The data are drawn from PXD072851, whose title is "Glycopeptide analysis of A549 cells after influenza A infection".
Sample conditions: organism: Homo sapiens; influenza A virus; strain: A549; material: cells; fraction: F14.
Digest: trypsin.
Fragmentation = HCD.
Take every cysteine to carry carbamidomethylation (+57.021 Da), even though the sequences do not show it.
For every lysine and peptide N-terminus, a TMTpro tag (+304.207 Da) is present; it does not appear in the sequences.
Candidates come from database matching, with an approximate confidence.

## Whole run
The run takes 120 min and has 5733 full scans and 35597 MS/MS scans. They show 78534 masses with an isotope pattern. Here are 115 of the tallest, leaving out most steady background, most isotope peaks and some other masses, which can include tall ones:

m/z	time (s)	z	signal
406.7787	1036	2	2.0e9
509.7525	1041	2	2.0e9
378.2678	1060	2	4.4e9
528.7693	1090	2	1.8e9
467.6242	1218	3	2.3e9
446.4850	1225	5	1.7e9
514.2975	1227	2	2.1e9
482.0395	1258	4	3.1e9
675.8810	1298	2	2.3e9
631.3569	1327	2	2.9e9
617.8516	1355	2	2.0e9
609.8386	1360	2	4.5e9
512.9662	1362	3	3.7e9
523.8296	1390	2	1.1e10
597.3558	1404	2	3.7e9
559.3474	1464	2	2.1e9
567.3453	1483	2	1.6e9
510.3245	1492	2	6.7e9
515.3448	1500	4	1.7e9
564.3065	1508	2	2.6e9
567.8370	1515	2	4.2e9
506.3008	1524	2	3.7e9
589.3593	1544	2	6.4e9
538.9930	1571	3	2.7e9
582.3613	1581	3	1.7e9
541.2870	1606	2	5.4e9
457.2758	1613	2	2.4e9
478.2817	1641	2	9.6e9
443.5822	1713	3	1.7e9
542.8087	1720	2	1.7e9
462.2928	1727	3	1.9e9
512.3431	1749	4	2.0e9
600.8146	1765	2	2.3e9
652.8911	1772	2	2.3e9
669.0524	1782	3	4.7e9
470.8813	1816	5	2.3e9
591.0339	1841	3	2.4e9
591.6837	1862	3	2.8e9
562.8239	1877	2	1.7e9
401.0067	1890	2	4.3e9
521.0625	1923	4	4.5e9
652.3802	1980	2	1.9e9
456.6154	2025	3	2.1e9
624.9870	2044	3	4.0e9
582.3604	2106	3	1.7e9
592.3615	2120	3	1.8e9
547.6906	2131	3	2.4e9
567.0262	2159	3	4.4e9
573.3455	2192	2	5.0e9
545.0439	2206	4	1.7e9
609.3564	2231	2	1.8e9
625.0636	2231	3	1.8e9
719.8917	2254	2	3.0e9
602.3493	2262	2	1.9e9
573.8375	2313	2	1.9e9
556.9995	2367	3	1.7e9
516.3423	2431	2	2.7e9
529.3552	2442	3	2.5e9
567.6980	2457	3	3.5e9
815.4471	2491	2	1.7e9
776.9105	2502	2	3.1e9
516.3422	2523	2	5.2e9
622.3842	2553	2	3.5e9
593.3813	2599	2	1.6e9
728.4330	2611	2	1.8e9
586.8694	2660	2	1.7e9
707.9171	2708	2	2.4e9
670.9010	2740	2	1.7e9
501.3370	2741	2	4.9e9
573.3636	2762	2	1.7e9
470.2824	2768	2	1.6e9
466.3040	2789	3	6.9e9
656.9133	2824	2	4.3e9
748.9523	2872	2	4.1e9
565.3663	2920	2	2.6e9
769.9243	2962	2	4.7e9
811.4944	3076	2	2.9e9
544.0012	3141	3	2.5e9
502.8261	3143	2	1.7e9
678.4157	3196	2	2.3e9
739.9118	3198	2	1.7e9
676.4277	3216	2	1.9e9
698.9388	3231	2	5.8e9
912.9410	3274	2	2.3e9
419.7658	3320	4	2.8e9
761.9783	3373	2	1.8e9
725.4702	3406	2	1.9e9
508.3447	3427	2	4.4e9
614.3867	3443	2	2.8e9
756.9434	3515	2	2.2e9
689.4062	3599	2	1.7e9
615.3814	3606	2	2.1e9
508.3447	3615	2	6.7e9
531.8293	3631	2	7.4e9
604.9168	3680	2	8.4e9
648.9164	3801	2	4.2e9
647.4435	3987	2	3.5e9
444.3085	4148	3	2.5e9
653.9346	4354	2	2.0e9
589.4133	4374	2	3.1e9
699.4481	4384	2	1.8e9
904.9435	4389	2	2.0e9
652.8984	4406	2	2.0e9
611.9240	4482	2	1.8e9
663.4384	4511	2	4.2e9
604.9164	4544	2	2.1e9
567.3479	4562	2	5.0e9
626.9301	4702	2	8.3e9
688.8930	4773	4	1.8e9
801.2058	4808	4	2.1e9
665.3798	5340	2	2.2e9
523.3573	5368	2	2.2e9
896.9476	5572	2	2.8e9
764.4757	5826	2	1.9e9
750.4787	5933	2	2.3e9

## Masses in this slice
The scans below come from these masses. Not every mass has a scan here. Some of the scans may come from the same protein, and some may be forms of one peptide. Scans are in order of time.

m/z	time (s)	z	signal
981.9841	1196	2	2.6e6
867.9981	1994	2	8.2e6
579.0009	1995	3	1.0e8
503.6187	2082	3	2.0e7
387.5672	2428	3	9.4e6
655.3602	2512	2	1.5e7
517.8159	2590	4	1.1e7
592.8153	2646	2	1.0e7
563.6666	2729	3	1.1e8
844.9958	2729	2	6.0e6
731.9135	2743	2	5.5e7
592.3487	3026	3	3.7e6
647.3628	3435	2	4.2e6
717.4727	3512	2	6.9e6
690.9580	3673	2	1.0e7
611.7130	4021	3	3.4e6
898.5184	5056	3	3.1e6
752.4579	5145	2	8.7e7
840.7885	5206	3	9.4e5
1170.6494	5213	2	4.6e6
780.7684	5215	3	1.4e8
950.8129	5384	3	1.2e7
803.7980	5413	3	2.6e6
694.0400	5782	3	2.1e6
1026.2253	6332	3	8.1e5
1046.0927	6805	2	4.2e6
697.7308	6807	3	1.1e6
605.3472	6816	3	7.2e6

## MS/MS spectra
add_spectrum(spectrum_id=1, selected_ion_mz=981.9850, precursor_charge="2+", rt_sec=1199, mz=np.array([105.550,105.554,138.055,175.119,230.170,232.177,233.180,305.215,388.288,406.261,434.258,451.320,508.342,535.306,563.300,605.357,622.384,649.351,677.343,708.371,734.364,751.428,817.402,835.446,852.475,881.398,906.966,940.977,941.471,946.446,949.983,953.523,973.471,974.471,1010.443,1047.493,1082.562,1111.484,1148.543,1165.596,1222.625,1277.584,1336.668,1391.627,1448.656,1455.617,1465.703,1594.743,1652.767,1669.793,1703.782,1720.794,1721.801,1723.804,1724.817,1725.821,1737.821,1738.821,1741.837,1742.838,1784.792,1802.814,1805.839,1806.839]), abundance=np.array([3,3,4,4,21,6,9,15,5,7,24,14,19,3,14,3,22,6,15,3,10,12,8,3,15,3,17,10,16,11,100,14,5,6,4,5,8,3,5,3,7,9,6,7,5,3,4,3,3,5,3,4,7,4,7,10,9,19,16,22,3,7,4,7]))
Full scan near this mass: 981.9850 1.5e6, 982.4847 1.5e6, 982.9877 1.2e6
Candidates, best first: {"EENGM[Oxidation]ETTENGK": "very high"}
Source protein: Integrator complex subunit 13 (INTS13, Q9NVM9)
Annotated peaks: 305.215 [intact tag]; 406.261 [a1]; 434.258 [b1]; 451.320 [y1]; 508.342 [y2]; 535.306 [a2]; 563.300 [b2]; 605.357 [y3-NH3]; 622.384 [y3]; 649.351 [a3]; 677.343 [b3]; 734.364 [b4]; 751.428 [y4]; 817.402 [b5-CH4SO]; 835.446 [y5-NH3]; 852.475 [y5]; 881.398 [b5]; 946.446 [b6-CH4SO]; 949.983 [prec-CH4SO^2]; 953.523 [y6]; 973.471 [prec-NH3^2]; 1010.443 [b6]; 1047.493 [b7-CH4SO]; 1082.562 [y7]; 1111.484 [b7]; 1148.543 [b8-CH4SO]; 1165.596 [y8-CH4SO]; 1222.625 [y9-CH4SO]; 1277.584 [b9-CH4SO]; 1336.668 [y10-CH4SO]; 1391.627 [b10-CH4SO]; 1448.656 [b11-CH4SO]; 1455.617 [b10]; 1465.703 [y11-CH4SO]

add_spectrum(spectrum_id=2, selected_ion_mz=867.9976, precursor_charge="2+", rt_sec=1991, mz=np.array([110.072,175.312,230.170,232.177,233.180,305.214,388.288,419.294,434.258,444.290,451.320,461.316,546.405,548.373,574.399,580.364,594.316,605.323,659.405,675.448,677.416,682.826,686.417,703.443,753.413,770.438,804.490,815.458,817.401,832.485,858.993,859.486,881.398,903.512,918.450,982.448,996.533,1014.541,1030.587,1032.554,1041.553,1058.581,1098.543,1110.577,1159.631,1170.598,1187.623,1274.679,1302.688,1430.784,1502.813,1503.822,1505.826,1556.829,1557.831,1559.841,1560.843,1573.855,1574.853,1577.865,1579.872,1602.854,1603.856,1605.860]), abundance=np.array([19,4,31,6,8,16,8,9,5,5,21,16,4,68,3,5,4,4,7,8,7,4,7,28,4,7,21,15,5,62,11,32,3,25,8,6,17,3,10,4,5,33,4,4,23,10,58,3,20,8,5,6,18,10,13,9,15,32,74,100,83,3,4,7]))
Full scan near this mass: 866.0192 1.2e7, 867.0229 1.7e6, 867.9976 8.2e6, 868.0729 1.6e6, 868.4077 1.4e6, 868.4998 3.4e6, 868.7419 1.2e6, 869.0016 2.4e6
Candidates, best first: {"RLEEPEEPK": "very high"}
Source protein: Eukaryotic translation initiation factor 3 subunit J (EIF3J, O75822)
Annotated peaks: 305.214 [intact tag]; 451.320 [y1]; 461.316 [b1]; 546.405 [a2]; 548.373 [y2]; 574.399 [b2]; 594.316 [b7^2]; 659.405 [y3-H2O]; 675.448 [a3]; 677.416 [y3]; 686.417 [b3-NH3]; 703.443 [b3]; 804.490 [a4]; 815.458 [b4-NH3]; 832.485 [b4]; 858.993 [prec-H2O^2]; 859.486 [prec-NH3^2]; 903.512 [y5]; 1014.541 [y6-H2O]; 1030.587 [a6]; 1032.554 [y6]; 1041.553 [b6-NH3]; 1058.581 [b6]; 1159.631 [a7]; 1170.598 [b7-NH3]; 1187.623 [b7]; 1274.679 [y8]

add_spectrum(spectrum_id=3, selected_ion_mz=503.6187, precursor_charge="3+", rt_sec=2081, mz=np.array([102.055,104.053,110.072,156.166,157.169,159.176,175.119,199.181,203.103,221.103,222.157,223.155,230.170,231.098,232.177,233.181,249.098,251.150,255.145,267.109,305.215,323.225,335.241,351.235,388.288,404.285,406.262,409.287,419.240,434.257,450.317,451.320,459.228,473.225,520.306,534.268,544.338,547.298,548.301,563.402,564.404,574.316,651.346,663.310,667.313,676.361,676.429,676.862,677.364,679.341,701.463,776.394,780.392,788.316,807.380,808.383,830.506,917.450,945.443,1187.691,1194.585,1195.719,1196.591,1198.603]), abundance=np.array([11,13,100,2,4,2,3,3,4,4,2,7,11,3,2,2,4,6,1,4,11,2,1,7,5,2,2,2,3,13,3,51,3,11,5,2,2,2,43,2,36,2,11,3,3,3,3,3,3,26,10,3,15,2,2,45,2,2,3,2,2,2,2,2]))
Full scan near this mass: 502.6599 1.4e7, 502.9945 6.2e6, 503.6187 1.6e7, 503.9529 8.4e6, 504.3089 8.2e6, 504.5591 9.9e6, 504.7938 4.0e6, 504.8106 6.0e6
Candidates, best first: {"ENMEHLK": "very high"}
Source protein: Structural maintenance of chromosomes protein 6 (SMC6, Q96SB8)
Annotated peaks: 102.055 [imm E]; 104.053 [imm M]; 110.072 [imm H]; 223.155 [internal HL-CO]; 249.098 [internal EH-H2O]; 251.150 [internal HL]; 267.109 [internal EH]; 305.215 [intact tag]; 351.235 [y3^2]; 406.262 [a1]; 434.257 [b1]; 451.320 [y1]; 473.225 [b5^2]; 520.306 [a2]; 548.301 [b2]; 564.404 [y2]; 651.346 [a3]; 679.341 [b3]; 701.463 [y3]; 780.392 [a4]; 808.383 [b4]; 830.506 [y4]; 917.450 [a5]; 945.443 [b5]

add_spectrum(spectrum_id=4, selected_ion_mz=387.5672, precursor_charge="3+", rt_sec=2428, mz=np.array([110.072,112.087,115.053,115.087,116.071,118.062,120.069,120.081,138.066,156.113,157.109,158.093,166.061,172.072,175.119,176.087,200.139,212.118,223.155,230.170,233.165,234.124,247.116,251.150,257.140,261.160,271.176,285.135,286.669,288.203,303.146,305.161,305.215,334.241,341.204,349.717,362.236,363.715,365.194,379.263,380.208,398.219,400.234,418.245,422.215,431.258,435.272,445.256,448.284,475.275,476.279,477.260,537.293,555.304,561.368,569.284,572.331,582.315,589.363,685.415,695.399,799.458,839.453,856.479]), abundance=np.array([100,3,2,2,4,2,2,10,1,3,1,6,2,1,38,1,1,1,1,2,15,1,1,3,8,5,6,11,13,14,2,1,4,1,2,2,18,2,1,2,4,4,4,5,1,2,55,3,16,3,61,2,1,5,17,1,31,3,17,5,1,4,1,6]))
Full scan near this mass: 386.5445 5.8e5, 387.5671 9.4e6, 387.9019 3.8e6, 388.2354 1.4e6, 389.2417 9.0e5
Candidates, best first: {"GNLHFIR": "very high"}
Source protein: Pantothenate kinase 1 (PANK1, Q8TE04) (or a close relative)
Annotated peaks: 110.072 [imm H]; 112.087 [imm R-NH3]; 120.081 [imm F]; 157.109 [y1-H2O]; 158.093 [y1-NH3]; 175.119 [y1]; 223.155 [internal LH-CO]; 233.165 [internal FI-CO]; 251.150 [internal LH]; 257.140 [internal HF-CO]; 261.160 [internal FI]; 271.176 [y2-NH3]; 285.135 [internal HF]; 286.669 [y4^2]; 288.203 [y2]; 305.215 [intact tag]; 334.241 [a1]; 362.236 [b1]; 363.715 [b4^2]; 365.194 [internal NLH]; 398.219 [internal LHF]; 400.234 [y6^2]; 418.245 [y3-NH3]; 435.272 [y3]; 448.284 [a2]; 476.279 [b2]; 555.304 [y4-NH3]; 561.368 [a3]; 572.331 [y4]; 589.363 [b3]; 685.415 [y5]; 799.458 [y6]

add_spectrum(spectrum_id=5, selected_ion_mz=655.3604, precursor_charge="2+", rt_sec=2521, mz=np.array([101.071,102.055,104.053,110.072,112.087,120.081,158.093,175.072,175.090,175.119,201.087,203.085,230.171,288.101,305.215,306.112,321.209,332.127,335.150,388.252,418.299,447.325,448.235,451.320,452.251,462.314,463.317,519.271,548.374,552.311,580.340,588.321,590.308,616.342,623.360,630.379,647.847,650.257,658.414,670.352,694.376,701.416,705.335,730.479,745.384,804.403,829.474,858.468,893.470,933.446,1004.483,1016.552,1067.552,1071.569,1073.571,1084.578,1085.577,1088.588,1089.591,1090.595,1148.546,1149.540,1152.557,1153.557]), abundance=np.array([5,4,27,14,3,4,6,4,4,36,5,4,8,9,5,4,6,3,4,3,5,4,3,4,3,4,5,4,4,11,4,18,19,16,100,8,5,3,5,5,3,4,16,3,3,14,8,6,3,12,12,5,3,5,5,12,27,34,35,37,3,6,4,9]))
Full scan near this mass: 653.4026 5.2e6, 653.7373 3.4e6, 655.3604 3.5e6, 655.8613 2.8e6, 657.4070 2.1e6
Candidates, best first: {"M[Oxidation]LEAQLER": "very high"}
Source protein: Mitotic spindle assembly checkpoint protein MAD1 (MAD1L1, Q9Y6D9)
Annotated peaks: 101.071 [imm Q]; 102.055 [imm E]; 104.053 [imm M]; 112.087 [imm R-NH3]; 158.093 [y1-NH3]; 175.119 [y1]; 305.215 [intact tag]; 452.251 [b1]; 616.342 [y5]; 623.360 [prec-CH4SO^2]; 630.379 [b3-CH4SO]; 694.376 [b3]; 701.416 [b4-CH4SO]; 745.384 [y6]; 829.474 [b5-CH4SO]; 858.468 [y7]; 893.470 [b5]

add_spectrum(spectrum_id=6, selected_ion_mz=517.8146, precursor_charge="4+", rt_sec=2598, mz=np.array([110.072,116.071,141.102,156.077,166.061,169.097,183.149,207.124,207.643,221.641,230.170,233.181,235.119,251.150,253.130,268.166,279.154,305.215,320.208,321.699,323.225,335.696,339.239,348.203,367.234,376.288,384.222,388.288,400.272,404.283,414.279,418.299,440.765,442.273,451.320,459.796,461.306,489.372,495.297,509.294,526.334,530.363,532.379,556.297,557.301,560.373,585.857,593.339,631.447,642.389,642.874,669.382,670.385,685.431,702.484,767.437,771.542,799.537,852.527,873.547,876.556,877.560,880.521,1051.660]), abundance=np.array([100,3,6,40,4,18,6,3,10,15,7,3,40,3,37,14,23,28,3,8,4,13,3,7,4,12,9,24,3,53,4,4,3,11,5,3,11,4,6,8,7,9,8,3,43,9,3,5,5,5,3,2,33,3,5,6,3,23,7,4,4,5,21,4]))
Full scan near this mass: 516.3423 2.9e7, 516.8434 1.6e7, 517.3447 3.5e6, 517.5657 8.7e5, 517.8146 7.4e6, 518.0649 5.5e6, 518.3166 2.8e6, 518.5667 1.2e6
Candidates, best first: {"HDLPLHPAVVKPH": "very high"}
Source protein: Probable ATP-dependent RNA helicase DDX56 (DDX56, Q9NY93)
Annotated peaks: 110.072 [imm H]; 141.102 [internal PA-CO]; 156.077 [y1]; 169.097 [internal PA]; 221.641 [b1^2]; 235.119 [y2-H2O]; 251.150 [internal LH]; 253.130 [y2]; 268.166 [internal PAV]; 279.154 [b2^2]; 305.215 [intact tag]; 335.696 [b3^2]; 348.203 [internal PLH]; 367.234 [internal PAVV]; 384.222 [b4^2]; 414.279 [a1]; 440.765 [b5^2]; 442.273 [b1]; 509.294 [b6^2]; 526.334 [y7^2]; 530.363 [internal KP]; 532.379 [internal VK]; 557.301 [b2]; 593.339 [b8^2]; 631.447 [internal VVK]; 642.389 [a3]; 642.874 [b9^2]; 670.385 [b3]; 685.431 [y3]; 702.484 [internal AVVK]; 767.437 [b4]; 799.537 [internal PAVVK]; 852.527 [a5]; 880.521 [b5]; 1051.660 [y7]

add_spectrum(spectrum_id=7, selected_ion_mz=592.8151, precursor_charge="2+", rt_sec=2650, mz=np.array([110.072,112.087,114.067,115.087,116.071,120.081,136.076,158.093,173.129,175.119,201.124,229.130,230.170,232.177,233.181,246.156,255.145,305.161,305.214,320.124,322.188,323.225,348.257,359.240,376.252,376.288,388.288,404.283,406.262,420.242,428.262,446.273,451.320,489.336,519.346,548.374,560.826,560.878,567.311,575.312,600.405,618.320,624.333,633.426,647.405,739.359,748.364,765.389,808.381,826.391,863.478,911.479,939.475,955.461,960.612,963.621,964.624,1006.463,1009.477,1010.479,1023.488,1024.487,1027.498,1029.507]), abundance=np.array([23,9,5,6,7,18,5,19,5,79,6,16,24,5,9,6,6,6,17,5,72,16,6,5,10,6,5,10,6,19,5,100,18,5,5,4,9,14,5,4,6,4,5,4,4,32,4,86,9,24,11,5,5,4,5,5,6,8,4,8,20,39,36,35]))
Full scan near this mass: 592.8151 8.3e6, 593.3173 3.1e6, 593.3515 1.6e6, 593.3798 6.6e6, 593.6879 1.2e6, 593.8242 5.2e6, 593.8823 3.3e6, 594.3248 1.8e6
Candidates, best first: {"DFGDSLAR": "very high"}
Source protein: Intermembrane lipid transfer protein VPS13C (VPS13C, Q709C8)
Annotated peaks: 112.087 [imm R-NH3]; 120.081 [imm F]; 158.093 [y1-NH3]; 173.129 [internal SL-CO]; 175.119 [y1]; 201.124 [internal SL]; 229.130 [y2-NH3]; 246.156 [y2]; 305.214 [intact tag]; 320.124 [internal FGD]; 359.240 [y3]; 420.242 [b1]; 428.262 [y4-H2O]; 446.273 [y4]; 567.311 [b2]; 618.320 [y6]; 624.333 [b3]; 739.359 [b4]; 748.364 [y7-NH3]; 765.389 [y7]; 808.381 [b5-H2O]; 826.391 [b5]; 911.479 [a6]; 939.475 [b6]

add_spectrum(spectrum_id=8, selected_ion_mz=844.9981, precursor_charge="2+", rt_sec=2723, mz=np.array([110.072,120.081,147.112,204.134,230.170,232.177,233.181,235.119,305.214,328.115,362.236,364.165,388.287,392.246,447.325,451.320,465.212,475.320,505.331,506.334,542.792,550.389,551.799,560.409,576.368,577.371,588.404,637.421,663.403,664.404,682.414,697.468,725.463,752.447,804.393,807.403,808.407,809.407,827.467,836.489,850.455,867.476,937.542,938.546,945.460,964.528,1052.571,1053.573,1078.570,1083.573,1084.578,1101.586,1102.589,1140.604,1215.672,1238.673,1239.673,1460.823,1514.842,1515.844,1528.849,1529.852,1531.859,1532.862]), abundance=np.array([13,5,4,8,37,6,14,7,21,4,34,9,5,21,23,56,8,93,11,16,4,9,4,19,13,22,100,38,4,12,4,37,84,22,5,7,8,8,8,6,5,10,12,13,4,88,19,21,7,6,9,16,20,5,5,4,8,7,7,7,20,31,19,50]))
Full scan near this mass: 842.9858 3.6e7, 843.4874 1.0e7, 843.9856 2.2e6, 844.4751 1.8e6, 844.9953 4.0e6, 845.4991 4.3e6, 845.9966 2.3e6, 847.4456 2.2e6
Candidates, best first: {"GLIHPDDSVK": "very high"}
Source protein: 26S proteasome non-ATPase regulatory subunit 5 (PSMD5, Q16401)
Annotated peaks: 110.072 [imm H]; 235.119 [internal HP]; 305.214 [intact tag]; 328.115 [internal PDD]; 362.236 [b1]; 447.325 [a2]; 451.320 [y1]; 475.320 [b2]; 550.389 [y2]; 560.409 [a3]; 588.404 [b3]; 637.421 [y3]; 697.468 [a4]; 725.463 [b4]; 752.447 [y4]; 836.489 [prec-NH3^2]; 850.455 [y5-NH3]; 867.476 [y5]; 937.542 [b6]; 938.546 [b6 13C]; 964.528 [y6]; 1052.571 [b7]; 1053.573 [b7 13C]; 1083.573 [y7-H2O]; 1101.586 [y7]; 1102.589 [y7 13C]; 1238.673 [b9]

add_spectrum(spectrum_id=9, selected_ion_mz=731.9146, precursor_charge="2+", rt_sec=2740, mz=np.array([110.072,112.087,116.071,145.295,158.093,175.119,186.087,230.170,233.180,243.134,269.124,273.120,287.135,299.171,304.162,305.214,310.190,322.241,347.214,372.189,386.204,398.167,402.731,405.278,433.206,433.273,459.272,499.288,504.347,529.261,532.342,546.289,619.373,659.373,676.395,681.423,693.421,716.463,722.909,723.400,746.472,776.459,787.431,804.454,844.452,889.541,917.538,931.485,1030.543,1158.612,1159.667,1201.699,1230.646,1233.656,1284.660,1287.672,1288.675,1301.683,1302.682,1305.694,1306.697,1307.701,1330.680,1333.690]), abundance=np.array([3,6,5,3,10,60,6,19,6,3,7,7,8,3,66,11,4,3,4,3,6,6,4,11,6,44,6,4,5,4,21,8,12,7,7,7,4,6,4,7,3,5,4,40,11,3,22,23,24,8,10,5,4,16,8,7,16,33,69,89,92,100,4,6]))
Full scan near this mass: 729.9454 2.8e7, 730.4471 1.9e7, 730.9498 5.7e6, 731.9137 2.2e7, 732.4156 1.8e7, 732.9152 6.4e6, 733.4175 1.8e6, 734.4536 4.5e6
Candidates, best first: {"QVSGQLLEER": "very high"}
Source protein: Mitotic spindle assembly checkpoint protein MAD1 (MAD1L1, Q9Y6D9)
Annotated peaks: 112.087 [imm R-NH3]; 158.093 [y1-NH3]; 175.119 [y1]; 186.087 [internal GQ]; 243.134 [internal LE]; 273.120 [internal SGQ]; 287.135 [y2-NH3]; 299.171 [internal GQL]; 304.162 [y2]; 305.214 [intact tag]; 372.189 [internal VSGQ]; 386.204 [internal SGQL]; 405.278 [a1]; 433.206 [y3]; 433.273 [b1]; 504.347 [a2]; 529.261 [y4-NH3]; 532.342 [b2]; 546.289 [y4]; 619.373 [b3]; 659.373 [y5]; 676.395 [b4]; 722.909 [prec-H2O^2]; 723.400 [prec-NH3^2]; 776.459 [a5]; 787.431 [y6]; 804.454 [b5]; 844.452 [y7]; 889.541 [a6]; 917.538 [b6]; 931.485 [y8]; 1159.667 [b8]

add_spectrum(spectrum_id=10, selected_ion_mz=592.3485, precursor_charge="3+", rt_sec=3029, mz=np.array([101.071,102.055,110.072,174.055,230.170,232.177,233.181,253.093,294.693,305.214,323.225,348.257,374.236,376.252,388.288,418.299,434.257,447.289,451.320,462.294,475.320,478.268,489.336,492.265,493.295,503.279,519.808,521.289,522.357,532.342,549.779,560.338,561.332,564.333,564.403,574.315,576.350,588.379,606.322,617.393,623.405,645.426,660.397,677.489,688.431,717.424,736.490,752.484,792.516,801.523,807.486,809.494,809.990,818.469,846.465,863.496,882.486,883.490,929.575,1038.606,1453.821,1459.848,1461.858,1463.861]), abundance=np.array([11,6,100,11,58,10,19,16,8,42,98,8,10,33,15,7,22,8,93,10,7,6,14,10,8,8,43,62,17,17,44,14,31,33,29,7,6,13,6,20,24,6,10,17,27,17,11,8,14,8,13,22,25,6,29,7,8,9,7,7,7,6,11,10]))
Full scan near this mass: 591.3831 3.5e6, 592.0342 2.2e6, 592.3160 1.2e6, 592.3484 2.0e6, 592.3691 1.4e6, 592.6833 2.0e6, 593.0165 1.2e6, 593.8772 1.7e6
Candidates, best first: {"AANVGEHDLLK": "very high"}
Source protein: Intermembrane lipid transfer protein VPS13C (VPS13C, Q709C8)
Annotated peaks: 102.055 [imm E]; 110.072 [imm H]; 253.093 [internal HD]; 305.214 [intact tag]; 348.257 [a1]; 376.252 [b1]; 447.289 [b2]; 451.320 [y1]; 492.265 [b7^2]; 549.779 [b8^2]; 561.332 [b3]; 564.403 [y2]; 606.322 [b9^2]; 660.397 [b4]; 677.489 [y3]; 717.424 [b5]; 792.516 [y4]; 818.469 [a6]; 846.465 [b6]; 929.575 [y5]

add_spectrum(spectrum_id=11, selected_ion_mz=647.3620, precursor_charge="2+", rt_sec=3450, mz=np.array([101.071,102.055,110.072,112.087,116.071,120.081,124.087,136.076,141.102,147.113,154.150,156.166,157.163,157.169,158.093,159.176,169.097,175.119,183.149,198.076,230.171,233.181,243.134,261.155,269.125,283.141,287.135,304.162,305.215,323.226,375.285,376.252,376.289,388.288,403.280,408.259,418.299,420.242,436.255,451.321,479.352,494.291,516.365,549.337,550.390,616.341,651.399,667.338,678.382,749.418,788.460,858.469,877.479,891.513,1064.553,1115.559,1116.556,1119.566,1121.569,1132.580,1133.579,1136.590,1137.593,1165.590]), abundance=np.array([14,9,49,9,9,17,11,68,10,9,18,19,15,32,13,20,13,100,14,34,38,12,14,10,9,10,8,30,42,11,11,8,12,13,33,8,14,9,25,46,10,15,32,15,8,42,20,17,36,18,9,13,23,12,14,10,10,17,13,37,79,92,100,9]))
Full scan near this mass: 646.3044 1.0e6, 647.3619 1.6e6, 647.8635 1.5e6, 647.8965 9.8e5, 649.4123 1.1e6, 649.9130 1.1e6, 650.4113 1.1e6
Relative to scan 5, the neutral mass is about 16.00 Da lighter. Shared peaks include scan 5's y1, y5 and y7. Shifted by that mass: scan 5's b1 to 436.255, b3 to 678.382, b5 to 877.479.
Candidates, best first: {"MLEAQLER": "very high"}
Source protein: Mitotic spindle assembly checkpoint protein MAD1 (MAD1L1, Q9Y6D9)
Annotated peaks: 101.071 [imm Q]; 102.055 [imm E]; 112.087 [imm R-NH3]; 158.093 [y1-NH3]; 175.119 [y1]; 287.135 [y2-NH3]; 304.162 [y2]; 305.215 [intact tag]; 408.259 [a1]; 436.255 [b1]; 549.337 [b2]; 616.341 [y5]; 678.382 [b3]; 749.418 [b4]; 858.469 [y7]; 877.479 [b5]

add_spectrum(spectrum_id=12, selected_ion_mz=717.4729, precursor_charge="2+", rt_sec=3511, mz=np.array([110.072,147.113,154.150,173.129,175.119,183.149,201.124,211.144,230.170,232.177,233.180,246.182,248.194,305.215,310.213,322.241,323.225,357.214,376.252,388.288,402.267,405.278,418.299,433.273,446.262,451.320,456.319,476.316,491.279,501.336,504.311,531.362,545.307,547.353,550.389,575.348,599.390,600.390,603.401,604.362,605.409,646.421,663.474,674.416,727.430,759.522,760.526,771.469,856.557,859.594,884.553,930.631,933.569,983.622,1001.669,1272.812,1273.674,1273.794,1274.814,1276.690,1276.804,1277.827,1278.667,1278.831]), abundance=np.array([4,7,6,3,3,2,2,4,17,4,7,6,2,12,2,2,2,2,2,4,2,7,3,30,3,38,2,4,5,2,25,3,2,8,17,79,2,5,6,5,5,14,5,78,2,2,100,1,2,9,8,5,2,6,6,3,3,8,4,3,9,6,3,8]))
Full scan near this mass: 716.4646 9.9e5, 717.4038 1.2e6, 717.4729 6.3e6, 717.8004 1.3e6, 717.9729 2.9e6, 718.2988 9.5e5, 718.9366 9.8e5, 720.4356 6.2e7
Candidates, best first: {"QAAVPLVK": "very high"}
Source protein: Genetic suppressor element 1 (GSE1, Q14687)
Annotated peaks: 183.149 [internal PL-CO]; 211.144 [internal PL]; 305.215 [intact tag]; 310.213 [internal VPL]; 405.278 [a1]; 433.273 [b1]; 451.320 [y1]; 476.316 [a2]; 501.336 [y7^2]; 504.311 [b2]; 547.353 [a3]; 550.389 [y2]; 575.348 [b3]; 646.421 [a4]; 663.474 [y3]; 674.416 [b4]; 760.526 [y4]; 771.469 [b5]; 856.557 [a6]; 859.594 [y5]; 884.553 [b6]; 930.631 [y6]; 983.622 [b7]; 1001.669 [y7]

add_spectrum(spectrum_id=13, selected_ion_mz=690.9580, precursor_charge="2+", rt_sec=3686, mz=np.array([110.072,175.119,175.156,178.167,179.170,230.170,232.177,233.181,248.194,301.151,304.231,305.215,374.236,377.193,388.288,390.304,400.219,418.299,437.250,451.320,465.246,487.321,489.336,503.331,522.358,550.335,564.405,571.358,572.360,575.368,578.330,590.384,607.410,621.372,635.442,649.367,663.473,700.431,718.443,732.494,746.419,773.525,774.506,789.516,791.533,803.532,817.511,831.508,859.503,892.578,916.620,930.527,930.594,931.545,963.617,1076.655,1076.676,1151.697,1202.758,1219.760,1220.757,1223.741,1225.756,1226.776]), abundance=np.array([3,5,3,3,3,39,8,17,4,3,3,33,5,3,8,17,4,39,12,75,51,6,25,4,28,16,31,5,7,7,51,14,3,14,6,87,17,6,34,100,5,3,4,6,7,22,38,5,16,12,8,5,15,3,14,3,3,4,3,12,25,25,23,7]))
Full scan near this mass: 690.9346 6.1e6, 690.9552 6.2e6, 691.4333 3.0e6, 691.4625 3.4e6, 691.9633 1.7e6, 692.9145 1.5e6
Candidates, best first: {"LATQVIK": "very high"}
Source protein: Intermembrane lipid transfer protein VPS13C (VPS13C, Q709C8)
Annotated peaks: 301.151 [internal ATQ]; 305.215 [intact tag]; 390.304 [a1]; 400.219 [internal ATQV]; 418.299 [b1]; 451.320 [y1]; 489.336 [b2]; 564.405 [y2]; 590.384 [b3]; 663.473 [y3]; 700.431 [b4-H2O]; 718.443 [b4]; 773.525 [y4-H2O]; 774.506 [y4-NH3]; 789.516 [a5]; 791.533 [y4]; 817.511 [b5]; 892.578 [y5]; 930.594 [b6]; 963.617 [y6]

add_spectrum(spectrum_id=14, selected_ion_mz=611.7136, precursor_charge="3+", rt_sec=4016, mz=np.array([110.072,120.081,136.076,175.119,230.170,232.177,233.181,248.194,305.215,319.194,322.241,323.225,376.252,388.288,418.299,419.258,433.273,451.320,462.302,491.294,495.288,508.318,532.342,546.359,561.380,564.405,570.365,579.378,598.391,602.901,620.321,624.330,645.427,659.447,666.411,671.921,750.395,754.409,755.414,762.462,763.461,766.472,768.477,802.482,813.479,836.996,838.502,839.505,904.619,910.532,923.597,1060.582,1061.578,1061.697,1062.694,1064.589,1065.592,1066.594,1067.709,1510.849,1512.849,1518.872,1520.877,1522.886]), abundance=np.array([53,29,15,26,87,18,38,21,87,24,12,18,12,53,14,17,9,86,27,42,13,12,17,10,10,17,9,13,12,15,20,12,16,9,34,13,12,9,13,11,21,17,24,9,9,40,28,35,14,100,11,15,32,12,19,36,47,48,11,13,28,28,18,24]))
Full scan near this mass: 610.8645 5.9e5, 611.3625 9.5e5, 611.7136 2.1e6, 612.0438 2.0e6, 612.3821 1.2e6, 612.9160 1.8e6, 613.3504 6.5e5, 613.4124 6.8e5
Candidates, best first: {"WKPFSQK": "very high"}
Source protein: Intermembrane lipid transfer protein VPS13C (VPS13C, Q709C8)
Annotated peaks: 120.081 [imm F]; 305.215 [intact tag]; 451.320 [y1]; 462.302 [b2^2]; 491.294 [b1]; 579.378 [y2]; 666.411 [y3]; 671.921 [y6^2]; 813.479 [y4]; 910.532 [y5]; 923.597 [b2]

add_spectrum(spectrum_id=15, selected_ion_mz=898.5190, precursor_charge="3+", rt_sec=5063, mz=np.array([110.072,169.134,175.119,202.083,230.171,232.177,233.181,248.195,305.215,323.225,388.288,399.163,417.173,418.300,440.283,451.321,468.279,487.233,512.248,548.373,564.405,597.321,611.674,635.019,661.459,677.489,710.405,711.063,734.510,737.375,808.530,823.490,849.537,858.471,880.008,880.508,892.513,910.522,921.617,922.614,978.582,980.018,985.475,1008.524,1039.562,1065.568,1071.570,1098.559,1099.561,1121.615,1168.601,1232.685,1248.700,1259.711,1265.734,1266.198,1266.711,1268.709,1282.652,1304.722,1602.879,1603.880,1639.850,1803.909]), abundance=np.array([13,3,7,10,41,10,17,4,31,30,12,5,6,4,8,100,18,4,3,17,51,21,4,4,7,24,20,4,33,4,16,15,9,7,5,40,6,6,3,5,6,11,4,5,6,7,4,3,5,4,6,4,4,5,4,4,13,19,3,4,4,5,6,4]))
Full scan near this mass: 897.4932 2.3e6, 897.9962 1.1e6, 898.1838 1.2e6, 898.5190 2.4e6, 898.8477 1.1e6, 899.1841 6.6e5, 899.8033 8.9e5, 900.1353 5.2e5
Candidates, best first: no confident match

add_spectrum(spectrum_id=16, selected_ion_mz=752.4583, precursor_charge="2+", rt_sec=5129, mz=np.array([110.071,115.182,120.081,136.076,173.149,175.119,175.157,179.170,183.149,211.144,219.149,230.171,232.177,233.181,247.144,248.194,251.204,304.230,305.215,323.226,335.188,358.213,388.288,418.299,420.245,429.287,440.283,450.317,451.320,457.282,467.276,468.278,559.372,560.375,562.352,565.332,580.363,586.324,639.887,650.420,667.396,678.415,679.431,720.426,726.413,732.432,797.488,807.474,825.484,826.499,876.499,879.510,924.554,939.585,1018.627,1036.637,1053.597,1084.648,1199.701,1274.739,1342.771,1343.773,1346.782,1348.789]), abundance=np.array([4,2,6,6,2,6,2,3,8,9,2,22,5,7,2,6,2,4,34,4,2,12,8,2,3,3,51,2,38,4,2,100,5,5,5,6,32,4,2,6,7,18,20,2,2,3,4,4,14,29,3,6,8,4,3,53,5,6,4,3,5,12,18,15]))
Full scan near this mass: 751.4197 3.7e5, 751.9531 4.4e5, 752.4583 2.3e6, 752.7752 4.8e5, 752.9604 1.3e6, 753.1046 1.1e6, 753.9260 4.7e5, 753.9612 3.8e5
Candidates, best first: {"YPIFVEK": "very high"}
Source protein: 26S proteasome non-ATPase regulatory subunit 5 (PSMD5, Q16401)
Annotated peaks: 120.081 [imm F]; 136.076 [imm Y]; 183.149 [internal PI-CO]; 211.144 [internal PI]; 219.149 [internal FV-CO]; 247.144 [internal FV]; 305.215 [intact tag]; 358.213 [internal PIF]; 440.283 [a1]; 451.320 [y1]; 457.282 [internal PIFV]; 468.278 [b1]; 562.352 [y2-H2O]; 565.332 [b2]; 580.363 [y2]; 586.324 [internal PIFVE]; 650.420 [a3]; 678.415 [b3]; 679.431 [y3]; 797.488 [a4]; 807.474 [b4-H2O]; 825.484 [b4]; 826.499 [y4]; 924.554 [b5]; 939.585 [y5]; 1018.627 [y6-H2O]; 1036.637 [y6]; 1053.597 [b6]

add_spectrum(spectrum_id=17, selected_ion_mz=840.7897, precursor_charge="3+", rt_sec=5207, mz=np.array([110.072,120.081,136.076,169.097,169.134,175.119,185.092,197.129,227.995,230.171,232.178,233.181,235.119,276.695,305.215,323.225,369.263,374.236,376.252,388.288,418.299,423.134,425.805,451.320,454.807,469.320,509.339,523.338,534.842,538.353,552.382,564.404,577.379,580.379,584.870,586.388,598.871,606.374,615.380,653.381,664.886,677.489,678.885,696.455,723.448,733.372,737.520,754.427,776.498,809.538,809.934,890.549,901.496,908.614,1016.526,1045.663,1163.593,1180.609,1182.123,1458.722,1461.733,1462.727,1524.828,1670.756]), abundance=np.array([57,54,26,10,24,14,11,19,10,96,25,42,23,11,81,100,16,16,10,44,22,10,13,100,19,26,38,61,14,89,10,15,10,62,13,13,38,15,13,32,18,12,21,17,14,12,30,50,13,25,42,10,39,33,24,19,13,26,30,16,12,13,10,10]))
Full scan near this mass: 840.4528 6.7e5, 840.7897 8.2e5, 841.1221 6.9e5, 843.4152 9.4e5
Candidates, best first: {"KISMQCFDFTDSK picked at isotope +1": "very high"}
Source protein: Intermembrane lipid transfer protein VPS13C (VPS13C, Q709C8)
Annotated peaks: 120.081 [imm F]; 305.215 [intact tag]; 369.263 [b1^2]; 423.134 [internal CFD]; 425.805 [b2^2]; 451.320 [y1]; 469.320 [b3^2]; 534.842 [b4^2]; 538.353 [y2]; 598.871 [b5^2]; 653.381 [y3]; 678.885 [b6^2]; 737.520 [b1]; 754.427 [y4]; 809.934 [b8^2]; 901.496 [y5]; 1016.526 [y6]; 1163.593 [y7]

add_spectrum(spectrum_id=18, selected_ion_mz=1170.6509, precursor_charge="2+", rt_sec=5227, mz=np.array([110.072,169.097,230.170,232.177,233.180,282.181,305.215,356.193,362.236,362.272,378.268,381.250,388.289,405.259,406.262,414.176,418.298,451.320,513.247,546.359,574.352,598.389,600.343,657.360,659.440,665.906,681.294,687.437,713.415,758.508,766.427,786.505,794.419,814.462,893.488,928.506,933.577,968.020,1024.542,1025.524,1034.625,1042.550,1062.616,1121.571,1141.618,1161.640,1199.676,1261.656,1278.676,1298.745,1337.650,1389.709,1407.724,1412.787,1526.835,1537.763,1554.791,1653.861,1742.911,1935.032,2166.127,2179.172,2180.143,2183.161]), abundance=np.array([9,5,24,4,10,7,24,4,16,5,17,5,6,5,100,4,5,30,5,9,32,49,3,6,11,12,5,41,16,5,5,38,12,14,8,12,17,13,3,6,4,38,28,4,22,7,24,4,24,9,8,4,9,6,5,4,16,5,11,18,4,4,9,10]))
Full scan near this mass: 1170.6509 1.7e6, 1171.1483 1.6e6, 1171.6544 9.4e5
Candidates, best first: {"TPALVFEHVNNTDFK": "very high"}
Source protein: Casein kinase II subunit alpha (CSNK2A1, P68400) (or a close relative)
Annotated peaks: 110.072 [imm H]; 169.097 [internal PA]; 282.181 [internal PAL]; 305.215 [intact tag]; 378.268 [a1]; 381.250 [internal PALV]; 406.262 [b1]; 414.176 [internal FEH]; 451.320 [y1]; 513.247 [internal VFEH]; 546.359 [a3]; 574.352 [b3]; 598.389 [y2]; 600.343 [b8^2]; 657.360 [internal PALVFE]; 659.440 [a4]; 687.437 [b4]; 713.415 [y3]; 758.508 [a5]; 786.505 [b5]; 814.462 [y4]; 928.506 [y5]; 933.577 [b6]; 968.020 [y14^2]; 1024.542 [y6-H2O]; 1025.524 [y6-NH3]; 1034.625 [a7]; 1042.550 [y6]; 1062.616 [b7]; 1141.618 [y7]; 1161.640 [prec-H2O^2]; 1199.676 [b8]; 1261.656 [y8-NH3]; 1278.676 [y8]; 1298.745 [b9]; 1389.709 [y9-H2O]; 1407.724 [y9]; 1412.787 [b10]; 1526.835 [b11]; 1537.763 [y10-NH3]; 1554.791 [y10]; 1653.861 [y11]; 1742.911 [b13]; 1935.032 [y14]

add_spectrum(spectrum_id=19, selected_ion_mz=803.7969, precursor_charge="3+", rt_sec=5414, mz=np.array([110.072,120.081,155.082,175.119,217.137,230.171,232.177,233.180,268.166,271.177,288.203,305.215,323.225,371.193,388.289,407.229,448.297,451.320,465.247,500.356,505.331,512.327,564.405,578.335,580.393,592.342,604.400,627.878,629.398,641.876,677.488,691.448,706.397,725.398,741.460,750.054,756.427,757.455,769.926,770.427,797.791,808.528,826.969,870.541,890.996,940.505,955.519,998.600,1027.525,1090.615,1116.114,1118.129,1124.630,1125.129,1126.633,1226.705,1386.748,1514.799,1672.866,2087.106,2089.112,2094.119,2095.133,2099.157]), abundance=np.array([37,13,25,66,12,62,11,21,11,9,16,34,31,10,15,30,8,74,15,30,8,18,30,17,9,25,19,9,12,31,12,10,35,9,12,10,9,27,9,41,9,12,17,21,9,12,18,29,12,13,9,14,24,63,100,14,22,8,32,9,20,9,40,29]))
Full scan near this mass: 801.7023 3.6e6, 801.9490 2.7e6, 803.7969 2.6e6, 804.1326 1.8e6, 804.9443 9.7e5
Candidates, best first: {"KGTQCVEQIQELVLR": "very high"}
Source protein: BRCA2 and CDKN1A-interacting protein (BCCIP, Q9P287)
Annotated peaks: 175.119 [y1]; 271.177 [y2-NH3]; 288.203 [y2]; 305.215 [intact tag]; 371.193 [internal EQI]; 448.297 [b3^2]; 500.356 [y4]; 512.327 [b4^2]; 592.342 [b5^2]; 629.398 [y5]; 641.876 [b6^2]; 706.397 [b7^2]; 757.455 [y6]; 770.427 [b8^2]; 797.791 [prec-H2O^3]; 826.969 [b9^2]; 870.541 [y7]; 890.996 [b10^2]; 955.519 [b11^2]; 998.600 [y8]; 1118.129 [b14^2]; 1226.705 [y10]; 1386.748 [y11]; 1514.799 [y12]; 1672.866 [y14]

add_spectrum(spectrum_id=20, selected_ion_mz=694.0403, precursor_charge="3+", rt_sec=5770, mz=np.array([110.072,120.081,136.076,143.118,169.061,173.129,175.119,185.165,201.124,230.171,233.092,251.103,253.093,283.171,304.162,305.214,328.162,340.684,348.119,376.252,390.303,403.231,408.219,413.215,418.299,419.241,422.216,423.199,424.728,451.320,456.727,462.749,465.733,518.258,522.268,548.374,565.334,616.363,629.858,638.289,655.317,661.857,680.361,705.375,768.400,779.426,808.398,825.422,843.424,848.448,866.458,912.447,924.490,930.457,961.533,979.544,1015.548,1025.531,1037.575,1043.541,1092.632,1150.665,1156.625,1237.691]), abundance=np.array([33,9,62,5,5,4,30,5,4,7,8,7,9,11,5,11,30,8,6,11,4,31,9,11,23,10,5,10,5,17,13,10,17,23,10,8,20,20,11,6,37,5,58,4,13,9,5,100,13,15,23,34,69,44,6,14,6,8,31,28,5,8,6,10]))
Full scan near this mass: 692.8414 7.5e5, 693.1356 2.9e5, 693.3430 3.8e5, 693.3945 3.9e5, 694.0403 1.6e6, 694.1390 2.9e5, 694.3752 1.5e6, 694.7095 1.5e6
Candidates, best first: {"LM[Oxidation]DYSLLVGIHDVER": "very high"}
Source protein: Phosphatidylinositol 5-phosphate 4-kinase type-2 alpha (PIP4K2A, P48426)
Annotated peaks: 110.072 [imm H]; 136.076 [imm Y]; 173.129 [internal SL-CO]; 175.119 [y1]; 201.124 [internal SL]; 233.092 [internal YS-H2O]; 251.103 [internal YS]; 253.093 [internal HD]; 304.162 [y2]; 305.214 [intact tag]; 328.162 [y5^2]; 390.303 [a1]; 403.231 [y3]; 413.215 [y7^2]; 418.299 [b1]; 423.199 [internal GIHD]; 462.749 [y8^2]; 518.258 [y4]; 565.334 [b2]; 616.363 [b3-CH4SO]; 638.289 [y5-NH3]; 655.317 [y5]; 680.361 [b3]; 768.400 [y6]; 779.426 [b4-CH4SO]; 808.398 [y7-NH3]; 825.422 [y7]; 843.424 [b4]; 866.458 [b5-CH4SO]; 912.447 [b5-H2O]; 924.490 [y8]; 930.457 [b5]; 979.544 [b6-CH4SO]; 1015.548 [a6]; 1025.531 [b6-H2O]; 1037.575 [y9]; 1043.541 [b6]; 1092.632 [b7-CH4SO]; 1150.665 [y10]; 1156.625 [b7]; 1237.691 [y11]

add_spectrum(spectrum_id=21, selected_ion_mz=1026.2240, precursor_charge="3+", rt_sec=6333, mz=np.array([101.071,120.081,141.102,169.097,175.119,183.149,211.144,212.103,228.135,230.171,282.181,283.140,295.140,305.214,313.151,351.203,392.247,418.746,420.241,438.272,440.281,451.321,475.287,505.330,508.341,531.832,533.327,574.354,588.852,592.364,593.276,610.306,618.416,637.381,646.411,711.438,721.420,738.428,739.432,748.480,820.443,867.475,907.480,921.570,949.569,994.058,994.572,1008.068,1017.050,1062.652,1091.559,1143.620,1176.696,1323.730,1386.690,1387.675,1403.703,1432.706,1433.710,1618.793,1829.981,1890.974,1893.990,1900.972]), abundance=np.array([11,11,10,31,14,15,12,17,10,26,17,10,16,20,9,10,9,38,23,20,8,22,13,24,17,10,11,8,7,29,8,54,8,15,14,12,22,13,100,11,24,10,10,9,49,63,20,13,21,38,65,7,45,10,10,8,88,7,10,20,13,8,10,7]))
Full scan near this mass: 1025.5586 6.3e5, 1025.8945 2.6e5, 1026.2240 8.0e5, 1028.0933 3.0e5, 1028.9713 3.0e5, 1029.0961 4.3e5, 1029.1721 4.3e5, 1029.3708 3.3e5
Candidates, best first: {"SLSFPILNPALSQPSQPSSPLPGSHGR picked at isotope +1": "very high"}
Source protein: RING finger protein 214 (RNF214, Q8ND24)
Annotated peaks: 101.071 [imm Q]; 120.081 [imm F]; 141.102 [internal PA-CO]; 169.097 [internal PA]; 175.119 [y1]; 183.149 [internal PI-CO]; 211.144 [internal PI]; 212.103 [internal NP]; 228.135 [internal LN]; 282.181 [internal PAL]; 283.140 [internal NPA]; 295.140 [internal SQP-H2O]; 305.214 [intact tag]; 313.151 [internal SQP]; 392.247 [b1]; 438.272 [internal PILN]; 505.330 [b2]; 574.354 [b3-H2O]; 592.364 [b3]; 593.276 [y6-NH3]; 610.306 [y6]; 711.438 [a4]; 721.420 [b4-H2O]; 739.432 [b4]; 820.443 [y8]; 907.480 [y9]; 921.570 [a6]; 949.569 [b6]; 1062.652 [b7]; 1091.559 [y11]; 1176.696 [b8]; 1403.703 [y14]; 1618.793 [y16]

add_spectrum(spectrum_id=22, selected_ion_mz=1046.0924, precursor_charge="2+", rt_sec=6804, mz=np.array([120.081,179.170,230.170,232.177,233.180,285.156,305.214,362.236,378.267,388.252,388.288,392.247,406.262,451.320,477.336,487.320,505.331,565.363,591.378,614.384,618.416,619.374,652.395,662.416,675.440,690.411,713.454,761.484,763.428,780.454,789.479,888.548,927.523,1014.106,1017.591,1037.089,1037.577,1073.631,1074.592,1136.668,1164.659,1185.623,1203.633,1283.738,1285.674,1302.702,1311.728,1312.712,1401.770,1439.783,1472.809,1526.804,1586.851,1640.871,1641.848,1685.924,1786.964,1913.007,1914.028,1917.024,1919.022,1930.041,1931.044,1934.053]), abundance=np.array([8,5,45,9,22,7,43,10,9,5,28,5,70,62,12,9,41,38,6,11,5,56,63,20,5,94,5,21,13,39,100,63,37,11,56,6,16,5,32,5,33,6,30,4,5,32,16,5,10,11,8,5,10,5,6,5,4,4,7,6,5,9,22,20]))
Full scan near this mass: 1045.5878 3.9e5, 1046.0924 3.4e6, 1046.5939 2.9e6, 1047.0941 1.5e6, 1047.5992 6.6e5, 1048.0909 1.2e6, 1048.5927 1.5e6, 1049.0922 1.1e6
Candidates, best first: {"TVNAVVEFFQSNK": "very high"}
Source protein: Intermembrane lipid transfer protein VPS13C (VPS13C, Q709C8)
Annotated peaks: 120.081 [imm F]; 285.156 [internal VNA]; 305.214 [intact tag]; 378.267 [a1]; 406.262 [b1]; 451.320 [y1]; 477.336 [a2]; 487.320 [b2-H2O]; 505.331 [b2]; 565.363 [y2]; 591.378 [a3]; 619.374 [b3]; 652.395 [y3]; 662.416 [a4]; 690.411 [b4]; 761.484 [a5]; 763.428 [y4-NH3]; 780.454 [y4]; 789.479 [b5]; 888.548 [b6]; 927.523 [y5]; 1017.591 [b7]; 1037.089 [prec-H2O^2]; 1037.577 [prec-NH3^2]; 1074.592 [y6]; 1136.668 [a8]; 1164.659 [b8]; 1185.623 [y7-H2O]; 1203.633 [y7]; 1283.738 [a9]; 1285.674 [y8-NH3]; 1302.702 [y8]; 1311.728 [b9]; 1401.770 [y9]; 1439.783 [b10]; 1472.809 [y10]; 1586.851 [y11]; 1640.871 [b12]; 1685.924 [y12]

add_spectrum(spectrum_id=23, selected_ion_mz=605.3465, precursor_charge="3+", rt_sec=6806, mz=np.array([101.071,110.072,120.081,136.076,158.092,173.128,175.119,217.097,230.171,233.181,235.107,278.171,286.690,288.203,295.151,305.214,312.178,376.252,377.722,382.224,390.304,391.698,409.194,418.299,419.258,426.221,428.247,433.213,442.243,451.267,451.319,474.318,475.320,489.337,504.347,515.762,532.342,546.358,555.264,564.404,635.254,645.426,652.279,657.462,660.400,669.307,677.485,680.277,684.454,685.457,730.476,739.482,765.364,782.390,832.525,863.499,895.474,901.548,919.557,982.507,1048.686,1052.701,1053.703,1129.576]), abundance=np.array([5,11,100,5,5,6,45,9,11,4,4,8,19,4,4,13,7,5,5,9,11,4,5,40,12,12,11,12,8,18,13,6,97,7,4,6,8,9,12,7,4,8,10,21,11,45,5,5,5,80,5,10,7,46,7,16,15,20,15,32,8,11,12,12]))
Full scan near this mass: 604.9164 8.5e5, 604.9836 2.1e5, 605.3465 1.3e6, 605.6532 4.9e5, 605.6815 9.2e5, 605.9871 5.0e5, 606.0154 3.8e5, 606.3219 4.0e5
Candidates, best first: {"LGPLFSLLNENHR": "very high"}
Source protein: 26S proteasome non-ATPase regulatory subunit 5 (PSMD5, Q16401)
Annotated peaks: 110.072 [imm H]; 120.081 [imm F]; 158.092 [y1-NH3]; 175.119 [y1]; 217.097 [internal FS-H2O]; 235.107 [internal FS]; 295.151 [y2-NH3]; 305.214 [intact tag]; 312.178 [y2]; 390.304 [a1]; 391.698 [y6^2]; 409.194 [y3-NH3]; 418.299 [b1]; 426.221 [y3]; 475.320 [b2]; 555.264 [y4]; 652.279 [y5-NH3]; 657.462 [a4]; 669.307 [y5]; 685.457 [b4]; 765.364 [y6-NH3]; 782.390 [y6]; 832.525 [b5]; 895.474 [y7]; 901.548 [b6-H2O]; 919.557 [b6]; 982.507 [y8]; 1129.576 [y9]

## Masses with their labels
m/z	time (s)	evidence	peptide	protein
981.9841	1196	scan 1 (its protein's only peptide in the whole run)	EENGM[Oxidation]ETTENGK	INTS13 (rests on one peptide)
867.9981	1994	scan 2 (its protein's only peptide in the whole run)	RLEEPEEPK	EIF3J (rests on one peptide)
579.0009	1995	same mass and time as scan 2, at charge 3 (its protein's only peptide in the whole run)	RLEEPEEPK	EIF3J (rests on one peptide)
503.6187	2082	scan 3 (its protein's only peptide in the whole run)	ENMEHLK	SMC6 (rests on one peptide)
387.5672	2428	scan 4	GNLHFIR	PANK1 (or a close relative)
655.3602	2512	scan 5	M[Oxidation]LEAQLER	MAD1L1
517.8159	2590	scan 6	HDLPLHPAVVKPH	DDX56
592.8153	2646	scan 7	DFGDSLAR	VPS13C
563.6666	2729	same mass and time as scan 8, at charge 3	GLIHPDDSVK	PSMD5
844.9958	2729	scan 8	GLIHPDDSVK	PSMD5
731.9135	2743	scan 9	QVSGQLLEER	MAD1L1
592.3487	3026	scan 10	AANVGEHDLLK	VPS13C
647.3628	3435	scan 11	MLEAQLER	MAD1L1
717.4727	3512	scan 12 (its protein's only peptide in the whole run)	QAAVPLVK	GSE1 (rests on one peptide)
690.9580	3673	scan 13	LATQVIK	VPS13C
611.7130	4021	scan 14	WKPFSQK	VPS13C
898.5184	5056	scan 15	no label	-
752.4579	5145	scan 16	YPIFVEK	PSMD5
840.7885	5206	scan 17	KISMQCFDFTDSK picked at isotope +1	VPS13C
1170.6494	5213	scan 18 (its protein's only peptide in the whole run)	TPALVFEHVNNTDFK	CSNK2A1 (or a close relative) (rests on one peptide)
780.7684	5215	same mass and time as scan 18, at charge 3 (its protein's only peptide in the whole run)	TPALVFEHVNNTDFK	CSNK2A1 (or a close relative) (rests on one peptide)
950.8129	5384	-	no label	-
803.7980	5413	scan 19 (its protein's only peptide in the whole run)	KGTQCVEQIQELVLR	BCCIP (rests on one peptide)
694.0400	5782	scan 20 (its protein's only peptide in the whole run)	LM[Oxidation]DYSLLVGIHDVER	PIP4K2A (rests on one peptide)
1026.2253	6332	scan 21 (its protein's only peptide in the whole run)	SLSFPILNPALSQPSQPSSPLPGSHGR picked at isotope +1	RNF214 (rests on one peptide)
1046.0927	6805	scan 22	TVNAVVEFFQSNK	VPS13C
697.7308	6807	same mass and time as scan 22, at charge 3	TVNAVVEFFQSNK	VPS13C
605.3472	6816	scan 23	LGPLFSLLNENHR	PSMD5

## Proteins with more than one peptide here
- Scans 5, 9 and 11: 2 peptides of Mitotic spindle assembly checkpoint protein MAD1 (MAD1L1, Q9Y6D9). These scans cover residues 375-384 and 521-528 of its 718 residues.
- Scans 7, 10, 13, 14, 17 and 22: 6 peptides of Intermembrane lipid transfer protein VPS13C (VPS13C, Q709C8). These scans cover residues 186-192, 640-652, 1476-1488, 3025-3035, 3127-3133 and 3512-3519 of its 3753 residues.
- Scans 8, 16 and 23: 3 peptides of 26S proteasome non-ATPase regulatory subunit 5 (PSMD5, Q16401). These scans cover residues 46-58, 91-100 and 293-299 of its 504 residues.